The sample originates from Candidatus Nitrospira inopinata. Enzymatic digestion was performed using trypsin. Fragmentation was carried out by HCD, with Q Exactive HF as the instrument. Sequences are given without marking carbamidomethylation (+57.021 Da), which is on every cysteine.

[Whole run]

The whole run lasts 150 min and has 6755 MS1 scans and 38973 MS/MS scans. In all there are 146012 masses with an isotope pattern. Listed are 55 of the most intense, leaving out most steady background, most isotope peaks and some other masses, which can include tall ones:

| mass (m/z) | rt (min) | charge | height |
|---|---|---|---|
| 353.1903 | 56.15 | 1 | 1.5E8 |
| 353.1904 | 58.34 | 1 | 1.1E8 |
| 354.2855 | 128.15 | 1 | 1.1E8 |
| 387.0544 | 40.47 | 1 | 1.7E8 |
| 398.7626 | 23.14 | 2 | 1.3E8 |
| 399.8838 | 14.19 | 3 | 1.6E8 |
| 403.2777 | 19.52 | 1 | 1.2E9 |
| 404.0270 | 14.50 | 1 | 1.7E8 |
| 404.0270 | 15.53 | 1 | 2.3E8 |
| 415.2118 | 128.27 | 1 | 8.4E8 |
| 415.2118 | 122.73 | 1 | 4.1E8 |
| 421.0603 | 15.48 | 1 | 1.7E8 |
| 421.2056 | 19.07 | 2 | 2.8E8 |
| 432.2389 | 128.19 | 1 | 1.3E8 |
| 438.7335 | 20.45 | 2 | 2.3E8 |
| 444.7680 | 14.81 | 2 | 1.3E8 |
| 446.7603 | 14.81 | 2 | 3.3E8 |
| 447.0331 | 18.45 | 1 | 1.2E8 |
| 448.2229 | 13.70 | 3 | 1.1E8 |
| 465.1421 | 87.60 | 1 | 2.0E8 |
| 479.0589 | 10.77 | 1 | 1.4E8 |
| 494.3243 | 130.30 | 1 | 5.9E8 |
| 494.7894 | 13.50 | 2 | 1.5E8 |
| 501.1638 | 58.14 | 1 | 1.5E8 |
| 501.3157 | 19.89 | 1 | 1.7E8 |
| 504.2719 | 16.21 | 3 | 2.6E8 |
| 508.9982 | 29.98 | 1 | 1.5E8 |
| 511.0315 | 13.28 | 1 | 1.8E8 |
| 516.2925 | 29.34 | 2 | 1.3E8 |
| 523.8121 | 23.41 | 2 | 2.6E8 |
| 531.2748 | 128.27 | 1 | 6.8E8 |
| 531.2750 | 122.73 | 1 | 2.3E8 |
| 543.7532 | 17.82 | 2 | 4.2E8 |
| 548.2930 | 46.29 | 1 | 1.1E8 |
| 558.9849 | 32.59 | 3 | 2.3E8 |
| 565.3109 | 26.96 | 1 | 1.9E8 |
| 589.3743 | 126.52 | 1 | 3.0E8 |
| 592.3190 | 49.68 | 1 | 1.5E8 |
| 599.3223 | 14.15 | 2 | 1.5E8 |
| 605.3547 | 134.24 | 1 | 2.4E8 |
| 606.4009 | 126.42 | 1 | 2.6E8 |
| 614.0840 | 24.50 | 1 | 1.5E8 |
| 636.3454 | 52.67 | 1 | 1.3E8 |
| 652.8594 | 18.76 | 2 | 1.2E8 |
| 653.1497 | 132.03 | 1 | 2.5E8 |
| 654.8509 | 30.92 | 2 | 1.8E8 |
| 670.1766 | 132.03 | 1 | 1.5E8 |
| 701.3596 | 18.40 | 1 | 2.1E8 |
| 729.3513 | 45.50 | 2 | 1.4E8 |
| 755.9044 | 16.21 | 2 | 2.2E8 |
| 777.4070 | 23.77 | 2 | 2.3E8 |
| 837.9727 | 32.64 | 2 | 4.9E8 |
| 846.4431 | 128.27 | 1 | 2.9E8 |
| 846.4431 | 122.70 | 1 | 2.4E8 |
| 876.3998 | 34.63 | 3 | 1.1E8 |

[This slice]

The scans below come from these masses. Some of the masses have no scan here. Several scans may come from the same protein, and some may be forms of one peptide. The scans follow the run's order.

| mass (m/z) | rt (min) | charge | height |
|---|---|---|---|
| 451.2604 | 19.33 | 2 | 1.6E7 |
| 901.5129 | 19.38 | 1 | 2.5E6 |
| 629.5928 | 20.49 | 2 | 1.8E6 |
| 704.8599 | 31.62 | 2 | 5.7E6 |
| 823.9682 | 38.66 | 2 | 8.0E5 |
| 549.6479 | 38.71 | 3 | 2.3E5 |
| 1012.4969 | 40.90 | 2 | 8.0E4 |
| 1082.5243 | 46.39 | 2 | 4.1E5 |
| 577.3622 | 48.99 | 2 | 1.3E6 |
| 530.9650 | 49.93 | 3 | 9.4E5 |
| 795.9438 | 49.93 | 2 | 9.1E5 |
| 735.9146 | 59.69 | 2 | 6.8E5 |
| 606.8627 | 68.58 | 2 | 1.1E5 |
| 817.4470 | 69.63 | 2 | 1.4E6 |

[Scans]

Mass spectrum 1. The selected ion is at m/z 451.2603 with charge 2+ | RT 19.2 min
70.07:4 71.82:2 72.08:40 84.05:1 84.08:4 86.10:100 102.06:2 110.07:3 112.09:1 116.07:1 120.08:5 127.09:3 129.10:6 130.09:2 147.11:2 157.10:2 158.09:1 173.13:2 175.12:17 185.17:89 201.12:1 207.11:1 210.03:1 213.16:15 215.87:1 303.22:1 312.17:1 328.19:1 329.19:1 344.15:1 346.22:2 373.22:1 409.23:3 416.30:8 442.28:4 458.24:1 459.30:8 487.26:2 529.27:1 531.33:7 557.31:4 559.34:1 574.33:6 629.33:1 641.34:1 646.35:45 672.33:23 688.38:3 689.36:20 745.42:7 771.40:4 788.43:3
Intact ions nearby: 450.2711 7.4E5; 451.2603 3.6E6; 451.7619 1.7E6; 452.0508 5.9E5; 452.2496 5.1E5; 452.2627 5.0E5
Candidate sequences:
1. LVDDLK[Carbamyl]R: probable
Source protein: Multidrug efflux system protein (acrB, A0A0S4KMK0, Candidatus Nitrospira)
Peaks accounted for: {"175.12": "y1", "346.22": "y2", "459.30": "y3", "574.33": "y4", "689.36": "y5", "788.43": "y6", "213.16": "b2", "328.19": "b3", "158.09": "y1-NH3", "329.19": "y2-NH3", "442.28": "y3-NH3", "557.31": "y4-NH3", "672.33": "y5-NH3", "771.40": "y6-NH3", "185.17": "a2", "344.15": "int(DDL)", "72.08": "Imm-V", "86.10": "Imm-L/I", "112.09": "Imm-R-NH3"}

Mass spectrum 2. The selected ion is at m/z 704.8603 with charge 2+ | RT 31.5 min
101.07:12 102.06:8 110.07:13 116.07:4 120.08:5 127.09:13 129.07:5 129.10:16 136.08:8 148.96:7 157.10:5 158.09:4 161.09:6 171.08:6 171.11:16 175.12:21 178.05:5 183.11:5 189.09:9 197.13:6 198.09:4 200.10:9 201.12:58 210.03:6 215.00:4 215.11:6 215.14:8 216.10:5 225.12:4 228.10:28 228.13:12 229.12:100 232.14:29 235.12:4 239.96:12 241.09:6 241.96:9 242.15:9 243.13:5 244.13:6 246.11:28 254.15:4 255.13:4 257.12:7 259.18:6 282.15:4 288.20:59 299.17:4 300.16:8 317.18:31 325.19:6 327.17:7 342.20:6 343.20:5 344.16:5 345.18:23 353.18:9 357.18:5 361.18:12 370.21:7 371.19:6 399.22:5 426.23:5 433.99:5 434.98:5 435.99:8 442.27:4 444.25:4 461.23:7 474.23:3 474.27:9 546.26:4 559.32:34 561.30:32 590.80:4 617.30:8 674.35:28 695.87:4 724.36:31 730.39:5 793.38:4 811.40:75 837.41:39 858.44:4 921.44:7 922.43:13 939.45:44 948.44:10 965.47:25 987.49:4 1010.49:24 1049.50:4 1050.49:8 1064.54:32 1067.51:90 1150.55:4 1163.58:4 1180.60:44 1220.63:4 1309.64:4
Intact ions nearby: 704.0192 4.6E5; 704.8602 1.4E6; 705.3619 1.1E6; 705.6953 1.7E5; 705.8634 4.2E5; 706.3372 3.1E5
Candidate sequences:
1. VELGAQSYSLEGR: secure
Source protein: Multidrug efflux system protein (acrB, A0A0S4KMK0, Candidatus Nitrospira)
Peaks accounted for: {"175.12": "y1", "232.14": "y2", "361.18": "y3", "474.27": "y4", "561.30": "y5", "724.36": "y6", "811.40": "y7", "939.45": "y8", "1010.49": "y9", "1067.51": "y10", "1180.60": "y11", "590.80": "y11^2", "1309.64": "y12", "229.12": "b2", "342.20": "b3", "399.22": "b4", "158.09": "y1-NH3", "215.11": "y2-NH3", "344.16": "y3-NH3", "793.38": "y7-H2O", "921.44": "y8-H2O", "922.43": "y8-NH3", "461.23": "y8-H2O^2", "1049.50": "y10-H2O", "1050.49": "y10-NH3", "201.12": "a2", "129.07": "int(GA)", "171.11": "int(LG)", "198.09": "int(QS-H2O)", "200.10": "int(AQ)", "215.14": "int(EL-CO)", "216.10": "int(QS)", "225.12": "int(EL-H2O)", "242.15": "int(LGA)", "243.13": "int(EL)", "257.12": "int(GAQ)", "282.15": "int(ELG-H2O)", "300.16": "int(ELG)", "370.21": "int(LGAQ)", "371.19": "int(ELGA)", "101.07": "Imm-Q", "102.06": "Imm-E", "136.08": "Imm-Y"}

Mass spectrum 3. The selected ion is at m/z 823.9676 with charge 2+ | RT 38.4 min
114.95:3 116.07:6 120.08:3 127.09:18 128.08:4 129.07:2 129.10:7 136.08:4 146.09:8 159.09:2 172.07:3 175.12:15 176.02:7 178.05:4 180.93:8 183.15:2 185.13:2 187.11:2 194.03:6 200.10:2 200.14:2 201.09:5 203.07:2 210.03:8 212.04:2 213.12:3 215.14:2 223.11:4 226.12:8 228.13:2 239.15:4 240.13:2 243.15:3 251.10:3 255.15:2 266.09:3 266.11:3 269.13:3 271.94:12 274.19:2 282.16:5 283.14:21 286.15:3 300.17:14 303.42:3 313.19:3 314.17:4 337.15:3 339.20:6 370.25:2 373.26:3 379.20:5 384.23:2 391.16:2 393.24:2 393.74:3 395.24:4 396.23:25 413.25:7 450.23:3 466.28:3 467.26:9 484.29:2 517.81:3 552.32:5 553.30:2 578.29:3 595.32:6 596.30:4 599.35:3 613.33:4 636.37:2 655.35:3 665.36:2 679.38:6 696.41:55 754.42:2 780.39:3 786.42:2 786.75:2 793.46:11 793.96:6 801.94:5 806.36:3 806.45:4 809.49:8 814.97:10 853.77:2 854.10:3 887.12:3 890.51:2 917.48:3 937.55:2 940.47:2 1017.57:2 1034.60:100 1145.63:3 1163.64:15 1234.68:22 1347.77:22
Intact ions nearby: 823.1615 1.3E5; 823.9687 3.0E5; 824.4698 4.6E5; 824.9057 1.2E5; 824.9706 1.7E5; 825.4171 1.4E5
Candidate sequences:
1. QK[Carbamyl]LAEPQLPPEVVR: probable
2. [Carbamyl]-QKLAEPQLPPEVVR: outside chance
The doubt is over which residue is modified.
Source protein: Multidrug efflux system protein (acrB, A0A0S4KMK0, Candidatus Nitrospira)
Peaks accounted for (first sequence): {"175.12": "y1", "274.19": "y2", "373.26": "y3", "599.35": "y5", "696.41": "y6", "809.49": "y7", "937.55": "y8", "1034.60": "y9", "517.81": "y9^2", "1163.64": "y10", "1234.68": "y11", "1347.77": "y12", "300.17": "b2", "413.25": "b3", "484.29": "b4", "613.33": "b5", "1145.63": "b10", "679.38": "y6-NH3", "1017.57": "y9-NH3", "282.16": "b2-H2O", "283.14": "b2-NH3", "395.24": "b3-H2O", "396.23": "b3-NH3", "466.28": "b4-H2O", "467.26": "b4-NH3", "595.32": "b5-H2O", "596.30": "b5-NH3", "814.97": "p-H2O^2", "185.13": "int(LA)", "201.09": "int(AE)", "226.12": "int(PQ)", "314.17": "int(LAE)", "339.20": "int(PQL)"}

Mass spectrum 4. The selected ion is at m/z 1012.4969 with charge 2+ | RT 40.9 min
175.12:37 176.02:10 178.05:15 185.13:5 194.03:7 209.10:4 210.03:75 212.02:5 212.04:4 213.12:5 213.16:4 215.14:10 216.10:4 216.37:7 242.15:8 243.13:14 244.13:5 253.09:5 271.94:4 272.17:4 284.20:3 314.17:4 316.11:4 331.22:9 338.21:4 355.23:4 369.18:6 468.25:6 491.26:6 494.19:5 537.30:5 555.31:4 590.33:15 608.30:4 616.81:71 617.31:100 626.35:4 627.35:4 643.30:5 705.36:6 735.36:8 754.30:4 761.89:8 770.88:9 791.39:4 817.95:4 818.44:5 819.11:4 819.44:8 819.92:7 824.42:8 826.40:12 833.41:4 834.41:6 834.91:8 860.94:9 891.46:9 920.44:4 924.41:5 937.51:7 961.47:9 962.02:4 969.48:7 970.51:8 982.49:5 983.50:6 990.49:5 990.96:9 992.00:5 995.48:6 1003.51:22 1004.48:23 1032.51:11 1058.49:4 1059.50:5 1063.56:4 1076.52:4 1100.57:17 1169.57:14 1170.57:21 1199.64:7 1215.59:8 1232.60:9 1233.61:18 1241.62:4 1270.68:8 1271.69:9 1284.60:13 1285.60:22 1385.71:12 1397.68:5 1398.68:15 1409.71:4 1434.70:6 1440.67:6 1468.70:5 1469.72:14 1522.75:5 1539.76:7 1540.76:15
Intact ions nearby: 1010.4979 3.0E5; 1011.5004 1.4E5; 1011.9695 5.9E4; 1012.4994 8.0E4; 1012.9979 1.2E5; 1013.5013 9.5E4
Candidate sequences:
1. STDPTHDAVYLSNYATLR: probable
Source protein: Multidrug efflux system protein (acrB, A0A0S4KMK0, Candidatus Nitrospira)
Peaks accounted for: {"175.12": "y1", "824.42": "y7", "937.51": "y8", "1100.57": "y9", "1199.64": "y10", "1270.68": "y11", "1385.71": "y12", "1522.75": "y13", "761.89": "y13^2", "860.94": "y15^2", "754.30": "b7", "924.41": "b9", "1271.69": "y11 M+1"}

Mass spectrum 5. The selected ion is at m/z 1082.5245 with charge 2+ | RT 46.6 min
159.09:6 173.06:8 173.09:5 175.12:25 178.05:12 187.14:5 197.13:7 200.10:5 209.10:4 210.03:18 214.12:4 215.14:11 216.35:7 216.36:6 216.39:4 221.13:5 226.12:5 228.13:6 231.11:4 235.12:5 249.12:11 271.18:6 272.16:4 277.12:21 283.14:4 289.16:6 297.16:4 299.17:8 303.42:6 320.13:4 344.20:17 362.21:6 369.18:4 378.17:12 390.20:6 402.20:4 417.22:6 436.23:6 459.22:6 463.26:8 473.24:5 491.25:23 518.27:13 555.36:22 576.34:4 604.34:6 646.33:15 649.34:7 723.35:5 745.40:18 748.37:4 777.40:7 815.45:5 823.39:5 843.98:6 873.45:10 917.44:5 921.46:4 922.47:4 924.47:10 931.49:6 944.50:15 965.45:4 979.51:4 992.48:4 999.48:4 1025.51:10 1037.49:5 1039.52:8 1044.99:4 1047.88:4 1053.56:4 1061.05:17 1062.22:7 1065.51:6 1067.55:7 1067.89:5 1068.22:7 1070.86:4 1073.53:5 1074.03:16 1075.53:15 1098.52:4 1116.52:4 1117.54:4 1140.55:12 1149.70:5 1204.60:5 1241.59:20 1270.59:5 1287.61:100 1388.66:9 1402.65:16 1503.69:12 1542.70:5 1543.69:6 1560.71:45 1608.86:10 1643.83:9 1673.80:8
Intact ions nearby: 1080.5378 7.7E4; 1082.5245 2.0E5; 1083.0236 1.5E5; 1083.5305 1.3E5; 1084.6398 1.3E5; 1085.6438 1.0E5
Candidate sequences:
1. LTFEIGTDPDMAQVQTQNR: secure
Source protein: Multidrug efflux system protein (acrB, A0A0S4KMK0, Candidatus Nitrospira)
Peaks accounted for: {"175.12": "y1", "289.16": "y2", "417.22": "y3", "518.27": "y4", "646.33": "y5", "745.40": "y6", "873.45": "y7", "944.50": "y8", "1075.53": "y9", "1287.61": "y11", "1402.65": "y12", "1503.69": "y13", "1560.71": "y14", "1673.80": "y15", "215.14": "b2", "362.21": "b3", "491.25": "b4", "604.34": "b5", "1270.59": "y11-NH3", "1542.70": "y14-H2O", "1543.69": "y14-NH3", "197.13": "b2-H2O", "344.20": "b3-H2O", "473.24": "b4-H2O", "187.14": "a2", "463.26": "a4", "576.34": "a5", "200.10": "int(AQ)", "221.13": "int(TF-CO)", "228.13": "int(QV)", "231.11": "int(TF-H2O)", "249.12": "int(TF)", "272.16": "int(IGT)", "277.12": "int(FE)", "299.17": "int(AQV)", "378.17": "int(TFE)", "390.20": "int(FEI)"}

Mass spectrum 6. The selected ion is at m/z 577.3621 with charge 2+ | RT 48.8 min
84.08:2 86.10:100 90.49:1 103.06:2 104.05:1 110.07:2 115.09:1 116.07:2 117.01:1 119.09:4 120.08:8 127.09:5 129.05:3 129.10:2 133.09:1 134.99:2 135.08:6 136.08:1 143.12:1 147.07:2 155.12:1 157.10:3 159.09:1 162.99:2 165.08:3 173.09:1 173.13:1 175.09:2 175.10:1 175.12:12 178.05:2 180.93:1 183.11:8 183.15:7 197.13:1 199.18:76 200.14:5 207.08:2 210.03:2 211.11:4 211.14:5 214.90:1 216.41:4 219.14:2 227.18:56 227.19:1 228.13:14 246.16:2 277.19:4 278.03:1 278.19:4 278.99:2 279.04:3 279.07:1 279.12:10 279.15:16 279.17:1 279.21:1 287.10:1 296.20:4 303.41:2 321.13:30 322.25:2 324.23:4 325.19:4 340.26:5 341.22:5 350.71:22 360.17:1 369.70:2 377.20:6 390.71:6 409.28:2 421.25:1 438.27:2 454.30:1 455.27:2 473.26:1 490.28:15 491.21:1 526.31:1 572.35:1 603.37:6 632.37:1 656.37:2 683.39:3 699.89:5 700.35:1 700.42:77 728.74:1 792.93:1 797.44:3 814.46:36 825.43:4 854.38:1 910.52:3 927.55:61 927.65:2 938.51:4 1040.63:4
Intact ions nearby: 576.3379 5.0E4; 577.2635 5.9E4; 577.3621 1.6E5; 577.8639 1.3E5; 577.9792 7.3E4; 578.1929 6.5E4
Candidate sequences:
1. IILNPILMAR: secure
Source protein: Multidrug efflux system protein (acrB, A0A0S4KMK0, Candidatus Nitrospira)
Peaks accounted for: {"175.12": "y1", "246.16": "y2", "377.20": "y3", "490.28": "y4", "603.37": "y5", "700.42": "y6", "350.71": "y6^2", "814.46": "y7", "927.55": "y8", "1040.63": "y9", "227.18": "b2", "340.26": "b3", "454.30": "b4", "360.17": "y3-NH3", "473.26": "y4-NH3", "683.39": "y6-NH3", "797.44": "y7-NH3", "910.52": "y8-NH3", "322.25": "b3-H2O", "199.18": "a2", "183.15": "int(PI-CO)", "200.14": "int(LN-CO)", "211.14": "int(PI)", "228.13": "int(LN)", "324.23": "int(PIL)", "325.19": "int(LNP)", "341.22": "int(ILN)", "438.27": "int(ILNP)", "455.27": "int(PILM)", "526.31": "int(PILMA)", "86.10": "Imm-L/I", "104.05": "Imm-M"}

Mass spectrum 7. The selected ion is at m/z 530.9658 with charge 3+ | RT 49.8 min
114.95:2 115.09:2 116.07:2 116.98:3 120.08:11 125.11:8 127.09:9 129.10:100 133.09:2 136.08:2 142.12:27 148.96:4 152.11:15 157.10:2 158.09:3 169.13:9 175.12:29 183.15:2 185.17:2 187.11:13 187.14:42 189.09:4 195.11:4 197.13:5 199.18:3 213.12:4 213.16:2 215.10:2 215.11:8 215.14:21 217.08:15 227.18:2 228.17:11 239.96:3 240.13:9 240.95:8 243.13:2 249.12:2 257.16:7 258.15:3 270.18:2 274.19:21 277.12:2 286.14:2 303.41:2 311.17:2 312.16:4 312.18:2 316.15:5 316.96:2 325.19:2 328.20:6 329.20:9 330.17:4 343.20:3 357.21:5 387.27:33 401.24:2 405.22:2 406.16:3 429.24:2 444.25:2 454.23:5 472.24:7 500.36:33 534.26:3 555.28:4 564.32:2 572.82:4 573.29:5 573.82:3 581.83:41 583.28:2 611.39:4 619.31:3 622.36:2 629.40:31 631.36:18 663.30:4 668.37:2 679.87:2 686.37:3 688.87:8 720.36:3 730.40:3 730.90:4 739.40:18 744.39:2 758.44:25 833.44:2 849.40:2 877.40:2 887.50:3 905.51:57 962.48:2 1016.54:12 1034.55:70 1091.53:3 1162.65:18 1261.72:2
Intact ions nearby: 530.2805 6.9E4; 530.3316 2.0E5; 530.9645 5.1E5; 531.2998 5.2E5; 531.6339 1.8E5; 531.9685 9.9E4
Candidate sequences:
1. LTDVKEFEELIVR: secure
Source protein: Multidrug efflux system protein (acrB, A0A0S4KMK0, Candidatus Nitrospira)
Peaks accounted for: {"175.12": "y1", "274.19": "y2", "387.27": "y3", "500.36": "y4", "629.40": "y5", "758.44": "y6", "905.51": "y7", "1034.55": "y8", "1162.65": "y9", "581.83": "y9^2", "1261.72": "y10", "631.36": "y10^2", "688.87": "y11^2", "739.40": "y12^2", "215.14": "b2", "330.17": "b3", "429.24": "b4", "686.37": "b6", "833.44": "b7", "962.48": "b8", "1091.53": "b9", "158.09": "y1-NH3", "257.16": "y2-NH3", "611.39": "y5-H2O", "887.50": "y7-H2O", "1016.54": "y8-H2O", "572.82": "y9-H2O^2", "622.36": "y10-H2O^2", "679.87": "y11-H2O^2", "730.40": "y12-H2O^2", "197.13": "b2-H2O", "312.16": "b3-H2O", "668.37": "b6-H2O", "187.14": "a2", "401.24": "a4", "185.17": "int(IV-CO)", "187.11": "int(DV-CO)", "189.09": "int(TD-CO)", "199.18": "int(LI-CO)", "213.16": "int(IV)", "215.10": "int(DV)", "217.08": "int(TD)", "227.18": "int(LI)", "228.17": "int(VK)", "240.13": "int(KE-H2O)", "243.13": "int(EL)", "249.12": "int(EF-CO)", "258.15": "int(KE)", "277.12": "int(EF)", "316.15": "int(TDV)", "343.20": "int(DVK)", "357.21": "int(VKE)", "405.22": "int(KEF)", "406.16": "int(EFE)", "444.25": "int(TDVK)", "472.24": "int(DVKE)", "534.26": "int(KEFE)", "120.08": "Imm-F"}

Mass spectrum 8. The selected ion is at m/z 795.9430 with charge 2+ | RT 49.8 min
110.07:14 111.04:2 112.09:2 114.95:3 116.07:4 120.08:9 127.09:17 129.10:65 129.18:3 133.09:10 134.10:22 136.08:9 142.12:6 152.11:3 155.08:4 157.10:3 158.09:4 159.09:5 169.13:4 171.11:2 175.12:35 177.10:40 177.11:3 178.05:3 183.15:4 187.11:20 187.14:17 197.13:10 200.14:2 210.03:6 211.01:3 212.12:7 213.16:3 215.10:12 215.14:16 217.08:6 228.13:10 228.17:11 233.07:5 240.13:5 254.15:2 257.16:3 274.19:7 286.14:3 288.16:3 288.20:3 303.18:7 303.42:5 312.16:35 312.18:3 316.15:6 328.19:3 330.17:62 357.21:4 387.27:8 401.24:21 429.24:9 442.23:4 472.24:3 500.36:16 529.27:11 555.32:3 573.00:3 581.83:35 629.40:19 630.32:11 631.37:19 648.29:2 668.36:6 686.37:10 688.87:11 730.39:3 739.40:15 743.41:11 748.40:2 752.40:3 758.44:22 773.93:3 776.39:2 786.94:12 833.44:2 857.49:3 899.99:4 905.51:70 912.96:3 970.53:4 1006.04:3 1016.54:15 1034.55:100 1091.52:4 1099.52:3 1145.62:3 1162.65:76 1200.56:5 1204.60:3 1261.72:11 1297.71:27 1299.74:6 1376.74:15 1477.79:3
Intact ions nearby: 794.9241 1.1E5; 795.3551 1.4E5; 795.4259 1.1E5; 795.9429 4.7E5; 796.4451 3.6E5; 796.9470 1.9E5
Same neutral mass as scan 7, at another charge and at about the same time. Shared peaks include that scan's y7, y8, y9, y9^2, y10, y10^2, y11^2 and y12^2.
Candidate sequences:
1. LTDVKEFEELIVR: secure
Source protein: Multidrug efflux system protein (acrB, A0A0S4KMK0, Candidatus Nitrospira)
Peaks accounted for: {"175.12": "y1", "274.19": "y2", "387.27": "y3", "500.36": "y4", "629.40": "y5", "758.44": "y6", "905.51": "y7", "1034.55": "y8", "1162.65": "y9", "581.83": "y9^2", "1261.72": "y10", "631.37": "y10^2", "1376.74": "y11", "688.87": "y11^2", "1477.79": "y12", "739.40": "y12^2", "215.14": "b2", "330.17": "b3", "429.24": "b4", "686.37": "b6", "833.44": "b7", "1091.52": "b9", "1204.60": "b10", "158.09": "y1-NH3", "257.16": "y2-NH3", "1016.54": "y8-H2O", "1145.62": "y9-NH3", "730.39": "y12-H2O^2", "197.13": "b2-H2O", "312.16": "b3-H2O", "668.36": "b6-H2O", "187.14": "a2", "401.24": "a4", "786.94": "p-H2O^2", "187.11": "int(DV-CO)", "213.16": "int(IV)", "215.10": "int(DV)", "217.08": "int(TD)", "228.17": "int(VK)", "316.15": "int(TDV)", "357.21": "int(VKE)", "472.24": "int(DVKE)", "112.09": "Imm-R-NH3", "120.08": "Imm-F"}

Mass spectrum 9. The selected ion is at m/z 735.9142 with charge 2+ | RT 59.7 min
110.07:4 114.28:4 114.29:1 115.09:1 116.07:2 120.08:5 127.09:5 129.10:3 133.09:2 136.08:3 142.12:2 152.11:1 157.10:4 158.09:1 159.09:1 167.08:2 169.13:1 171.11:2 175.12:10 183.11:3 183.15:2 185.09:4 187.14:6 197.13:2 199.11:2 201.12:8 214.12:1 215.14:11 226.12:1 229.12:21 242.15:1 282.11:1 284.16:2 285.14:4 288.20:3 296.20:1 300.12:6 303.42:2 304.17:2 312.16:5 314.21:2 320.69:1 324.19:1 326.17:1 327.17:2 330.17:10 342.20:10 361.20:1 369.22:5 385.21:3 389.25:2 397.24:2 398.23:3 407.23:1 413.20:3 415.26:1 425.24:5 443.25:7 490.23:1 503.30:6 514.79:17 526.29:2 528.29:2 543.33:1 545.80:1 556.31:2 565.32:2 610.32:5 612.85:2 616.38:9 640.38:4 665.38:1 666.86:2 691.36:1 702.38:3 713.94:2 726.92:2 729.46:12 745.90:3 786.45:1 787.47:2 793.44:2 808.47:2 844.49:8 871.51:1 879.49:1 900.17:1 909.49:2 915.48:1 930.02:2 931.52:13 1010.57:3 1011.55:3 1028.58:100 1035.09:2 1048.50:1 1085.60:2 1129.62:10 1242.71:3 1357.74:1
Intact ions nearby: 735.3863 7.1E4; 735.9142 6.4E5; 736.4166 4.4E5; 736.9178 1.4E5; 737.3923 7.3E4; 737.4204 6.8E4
Candidate sequences:
1. LDLTPSDIINTIR: secure
Source protein: Multidrug efflux system protein (acrB, A0A0S4KMK0, Candidatus Nitrospira)
Peaks accounted for: {"175.12": "y1", "288.20": "y2", "389.25": "y3", "503.30": "y4", "616.38": "y5", "729.46": "y6", "844.49": "y7", "931.52": "y8", "1028.58": "y9", "514.79": "y9^2", "1129.62": "y10", "565.32": "y10^2", "1242.71": "y11", "1357.74": "y12", "229.12": "b2", "342.20": "b3", "443.25": "b4", "158.09": "y1-NH3", "1010.57": "y9-H2O", "1011.55": "y9-NH3", "556.31": "y10-H2O^2", "612.85": "y11-H2O^2", "324.19": "b3-H2O", "425.24": "b4-H2O", "201.12": "a2", "314.21": "a3", "415.26": "a4", "157.10": "int(PS-CO)", "167.08": "int(PS-H2O)", "171.11": "int(TP-CO)", "185.09": "int(PS)", "187.14": "int(LT-CO)", "197.13": "int(LT-H2O)", "199.11": "int(TP)", "215.14": "int(LT)", "282.11": "int(PSD-H2O)", "300.12": "int(PSD)", "312.16": "int(DLT-H2O)", "330.17": "int(DLT)", "413.20": "int(PSDI)", "526.29": "int(PSDII)"}

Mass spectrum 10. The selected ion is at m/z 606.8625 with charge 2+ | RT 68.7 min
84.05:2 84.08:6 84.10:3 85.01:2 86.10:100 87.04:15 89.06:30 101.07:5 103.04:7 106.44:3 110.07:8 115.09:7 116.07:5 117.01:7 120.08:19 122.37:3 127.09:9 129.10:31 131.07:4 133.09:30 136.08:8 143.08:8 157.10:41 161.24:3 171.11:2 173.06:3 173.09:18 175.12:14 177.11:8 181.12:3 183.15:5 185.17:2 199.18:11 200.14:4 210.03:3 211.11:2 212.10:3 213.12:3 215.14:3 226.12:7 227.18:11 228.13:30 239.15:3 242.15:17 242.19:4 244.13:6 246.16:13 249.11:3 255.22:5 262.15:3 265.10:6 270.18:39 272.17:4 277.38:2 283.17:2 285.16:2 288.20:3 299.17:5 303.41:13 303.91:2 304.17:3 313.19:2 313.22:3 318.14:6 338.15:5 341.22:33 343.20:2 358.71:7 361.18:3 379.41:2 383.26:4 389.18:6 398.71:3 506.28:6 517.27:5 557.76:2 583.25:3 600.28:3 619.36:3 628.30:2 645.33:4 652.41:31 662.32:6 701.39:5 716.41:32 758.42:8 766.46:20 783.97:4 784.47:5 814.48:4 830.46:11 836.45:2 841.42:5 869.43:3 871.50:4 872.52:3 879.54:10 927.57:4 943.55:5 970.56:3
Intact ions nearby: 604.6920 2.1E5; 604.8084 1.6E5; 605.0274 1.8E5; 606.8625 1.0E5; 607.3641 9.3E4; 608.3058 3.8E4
Candidate sequences:
1. [Carbamyl]-IILNPILM[Oxidation]AR: probable
Source protein: Multidrug efflux system protein (acrB, A0A0S4KMK0, Candidatus Nitrospira)
Peaks accounted for: {"175.12": "y1", "246.16": "y2", "506.28": "y4", "619.36": "y5", "716.41": "y6", "358.71": "y6^2", "830.46": "y7", "943.55": "y8", "157.10": "b1", "270.18": "b2", "383.26": "b3", "652.41": "y6-CH4SO", "766.46": "y7-CH4SO", "879.54": "y8-CH4SO", "129.10": "a1", "242.19": "a2", "341.22": "int(ILN)", "86.10": "Imm-L/I"}

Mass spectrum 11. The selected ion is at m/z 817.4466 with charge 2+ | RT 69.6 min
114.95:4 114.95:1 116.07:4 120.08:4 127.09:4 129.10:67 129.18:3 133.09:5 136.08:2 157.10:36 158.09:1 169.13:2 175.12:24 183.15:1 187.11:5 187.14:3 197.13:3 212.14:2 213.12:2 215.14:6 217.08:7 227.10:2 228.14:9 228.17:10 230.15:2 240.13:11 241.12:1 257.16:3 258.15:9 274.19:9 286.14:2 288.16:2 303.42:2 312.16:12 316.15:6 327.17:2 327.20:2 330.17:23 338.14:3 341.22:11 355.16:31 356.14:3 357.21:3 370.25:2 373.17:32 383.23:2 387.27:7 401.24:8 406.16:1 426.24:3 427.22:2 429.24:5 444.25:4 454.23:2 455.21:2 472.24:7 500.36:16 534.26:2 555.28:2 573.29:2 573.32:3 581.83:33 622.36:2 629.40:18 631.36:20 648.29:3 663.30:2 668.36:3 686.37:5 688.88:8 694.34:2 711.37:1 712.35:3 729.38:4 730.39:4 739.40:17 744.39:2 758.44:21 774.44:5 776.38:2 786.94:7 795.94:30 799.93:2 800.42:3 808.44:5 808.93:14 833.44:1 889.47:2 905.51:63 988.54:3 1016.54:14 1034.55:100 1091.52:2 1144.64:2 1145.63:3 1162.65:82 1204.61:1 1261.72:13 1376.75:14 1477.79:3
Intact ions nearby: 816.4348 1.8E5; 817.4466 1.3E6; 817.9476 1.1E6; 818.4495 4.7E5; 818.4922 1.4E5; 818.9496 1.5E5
Relative to scan 7, this peptide measures about 43.00 Da heavier. The peaks in common include that scan's y7, y8, y9, y9^2, y10, y10^2, y11^2 and y12^2. Moved by the same mass: that scan's b2 to 258.15, b3 to 373.17, b4 to 472.24, b6 to 729.38.
Candidate sequences:
1. [Carbamyl]-LTDVKEFEELIVR: probable
Source protein: Multidrug efflux system protein (acrB, A0A0S4KMK0, Candidatus Nitrospira)
Peaks accounted for: {"175.12": "y1", "274.19": "y2", "387.27": "y3", "500.36": "y4", "629.40": "y5", "758.44": "y6", "905.51": "y7", "1034.55": "y8", "1162.65": "y9", "581.83": "y9^2", "1261.72": "y10", "631.36": "y10^2", "1376.75": "y11", "688.88": "y11^2", "1477.79": "y12", "739.40": "y12^2", "157.10": "b1", "258.15": "b2", "373.17": "b3", "472.24": "b4", "729.38": "b6", "730.39": "b12^2", "158.09": "y1-NH3", "257.16": "y2-NH3", "370.25": "y3-NH3", "1016.54": "y8-H2O", "1144.64": "y9-H2O", "1145.63": "y9-NH3", "573.32": "y9-NH3^2", "622.36": "y10-H2O^2", "240.13": "b2-H2O", "355.16": "b3-H2O", "454.23": "b4-H2O", "711.37": "b6-H2O", "712.35": "b6-NH3", "129.10": "a1", "230.15": "a2", "444.25": "a4", "808.44": "p-H2O^2", "808.93": "p-NH3^2", "217.08": "int(TD)", "228.17": "int(VK)", "316.15": "int(TDV)", "357.21": "int(VKE)", "406.16": "int(EFE)", "534.26": "int(KEFE)", "120.08": "Imm-F"}

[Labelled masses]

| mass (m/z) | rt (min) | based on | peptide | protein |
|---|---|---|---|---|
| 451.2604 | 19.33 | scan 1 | LVDDLK[Carbamyl]R | acrB |
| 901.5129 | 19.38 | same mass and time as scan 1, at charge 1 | LVDDLK[Carbamyl]R | acrB |
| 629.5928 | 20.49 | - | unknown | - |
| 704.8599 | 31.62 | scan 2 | VELGAQSYSLEGR | acrB |
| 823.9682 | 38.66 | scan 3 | QK[Carbamyl]LAEPQLPPEVVR (site uncertain) | acrB |
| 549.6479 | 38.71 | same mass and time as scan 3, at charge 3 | QK[Carbamyl]LAEPQLPPEVVR (site uncertain) | acrB |
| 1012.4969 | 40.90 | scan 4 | STDPTHDAVYLSNYATLR | acrB |
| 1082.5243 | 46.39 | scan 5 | LTFEIGTDPDMAQVQTQNR | acrB |
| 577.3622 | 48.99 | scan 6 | IILNPILMAR | acrB |
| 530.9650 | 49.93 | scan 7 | LTDVKEFEELIVR | acrB |
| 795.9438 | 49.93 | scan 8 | LTDVKEFEELIVR | acrB |
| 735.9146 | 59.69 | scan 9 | LDLTPSDIINTIR | acrB |
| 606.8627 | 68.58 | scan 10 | [Carbamyl]-IILNPILM[Oxidation]AR | acrB |
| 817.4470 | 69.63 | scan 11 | [Carbamyl]-LTDVKEFEELIVR | acrB |

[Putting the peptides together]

- Scans 1, 2, 3, 4, 5, 6, 7, 8, 9, 10 and 11: 8 peptides of Multidrug efflux system protein (acrB, A0A0S4KMK0, Candidatus Nitrospira). These scans cover residues 93-125, 145-169, 188-210, 242-254 and 270-282 of its 1049 residues.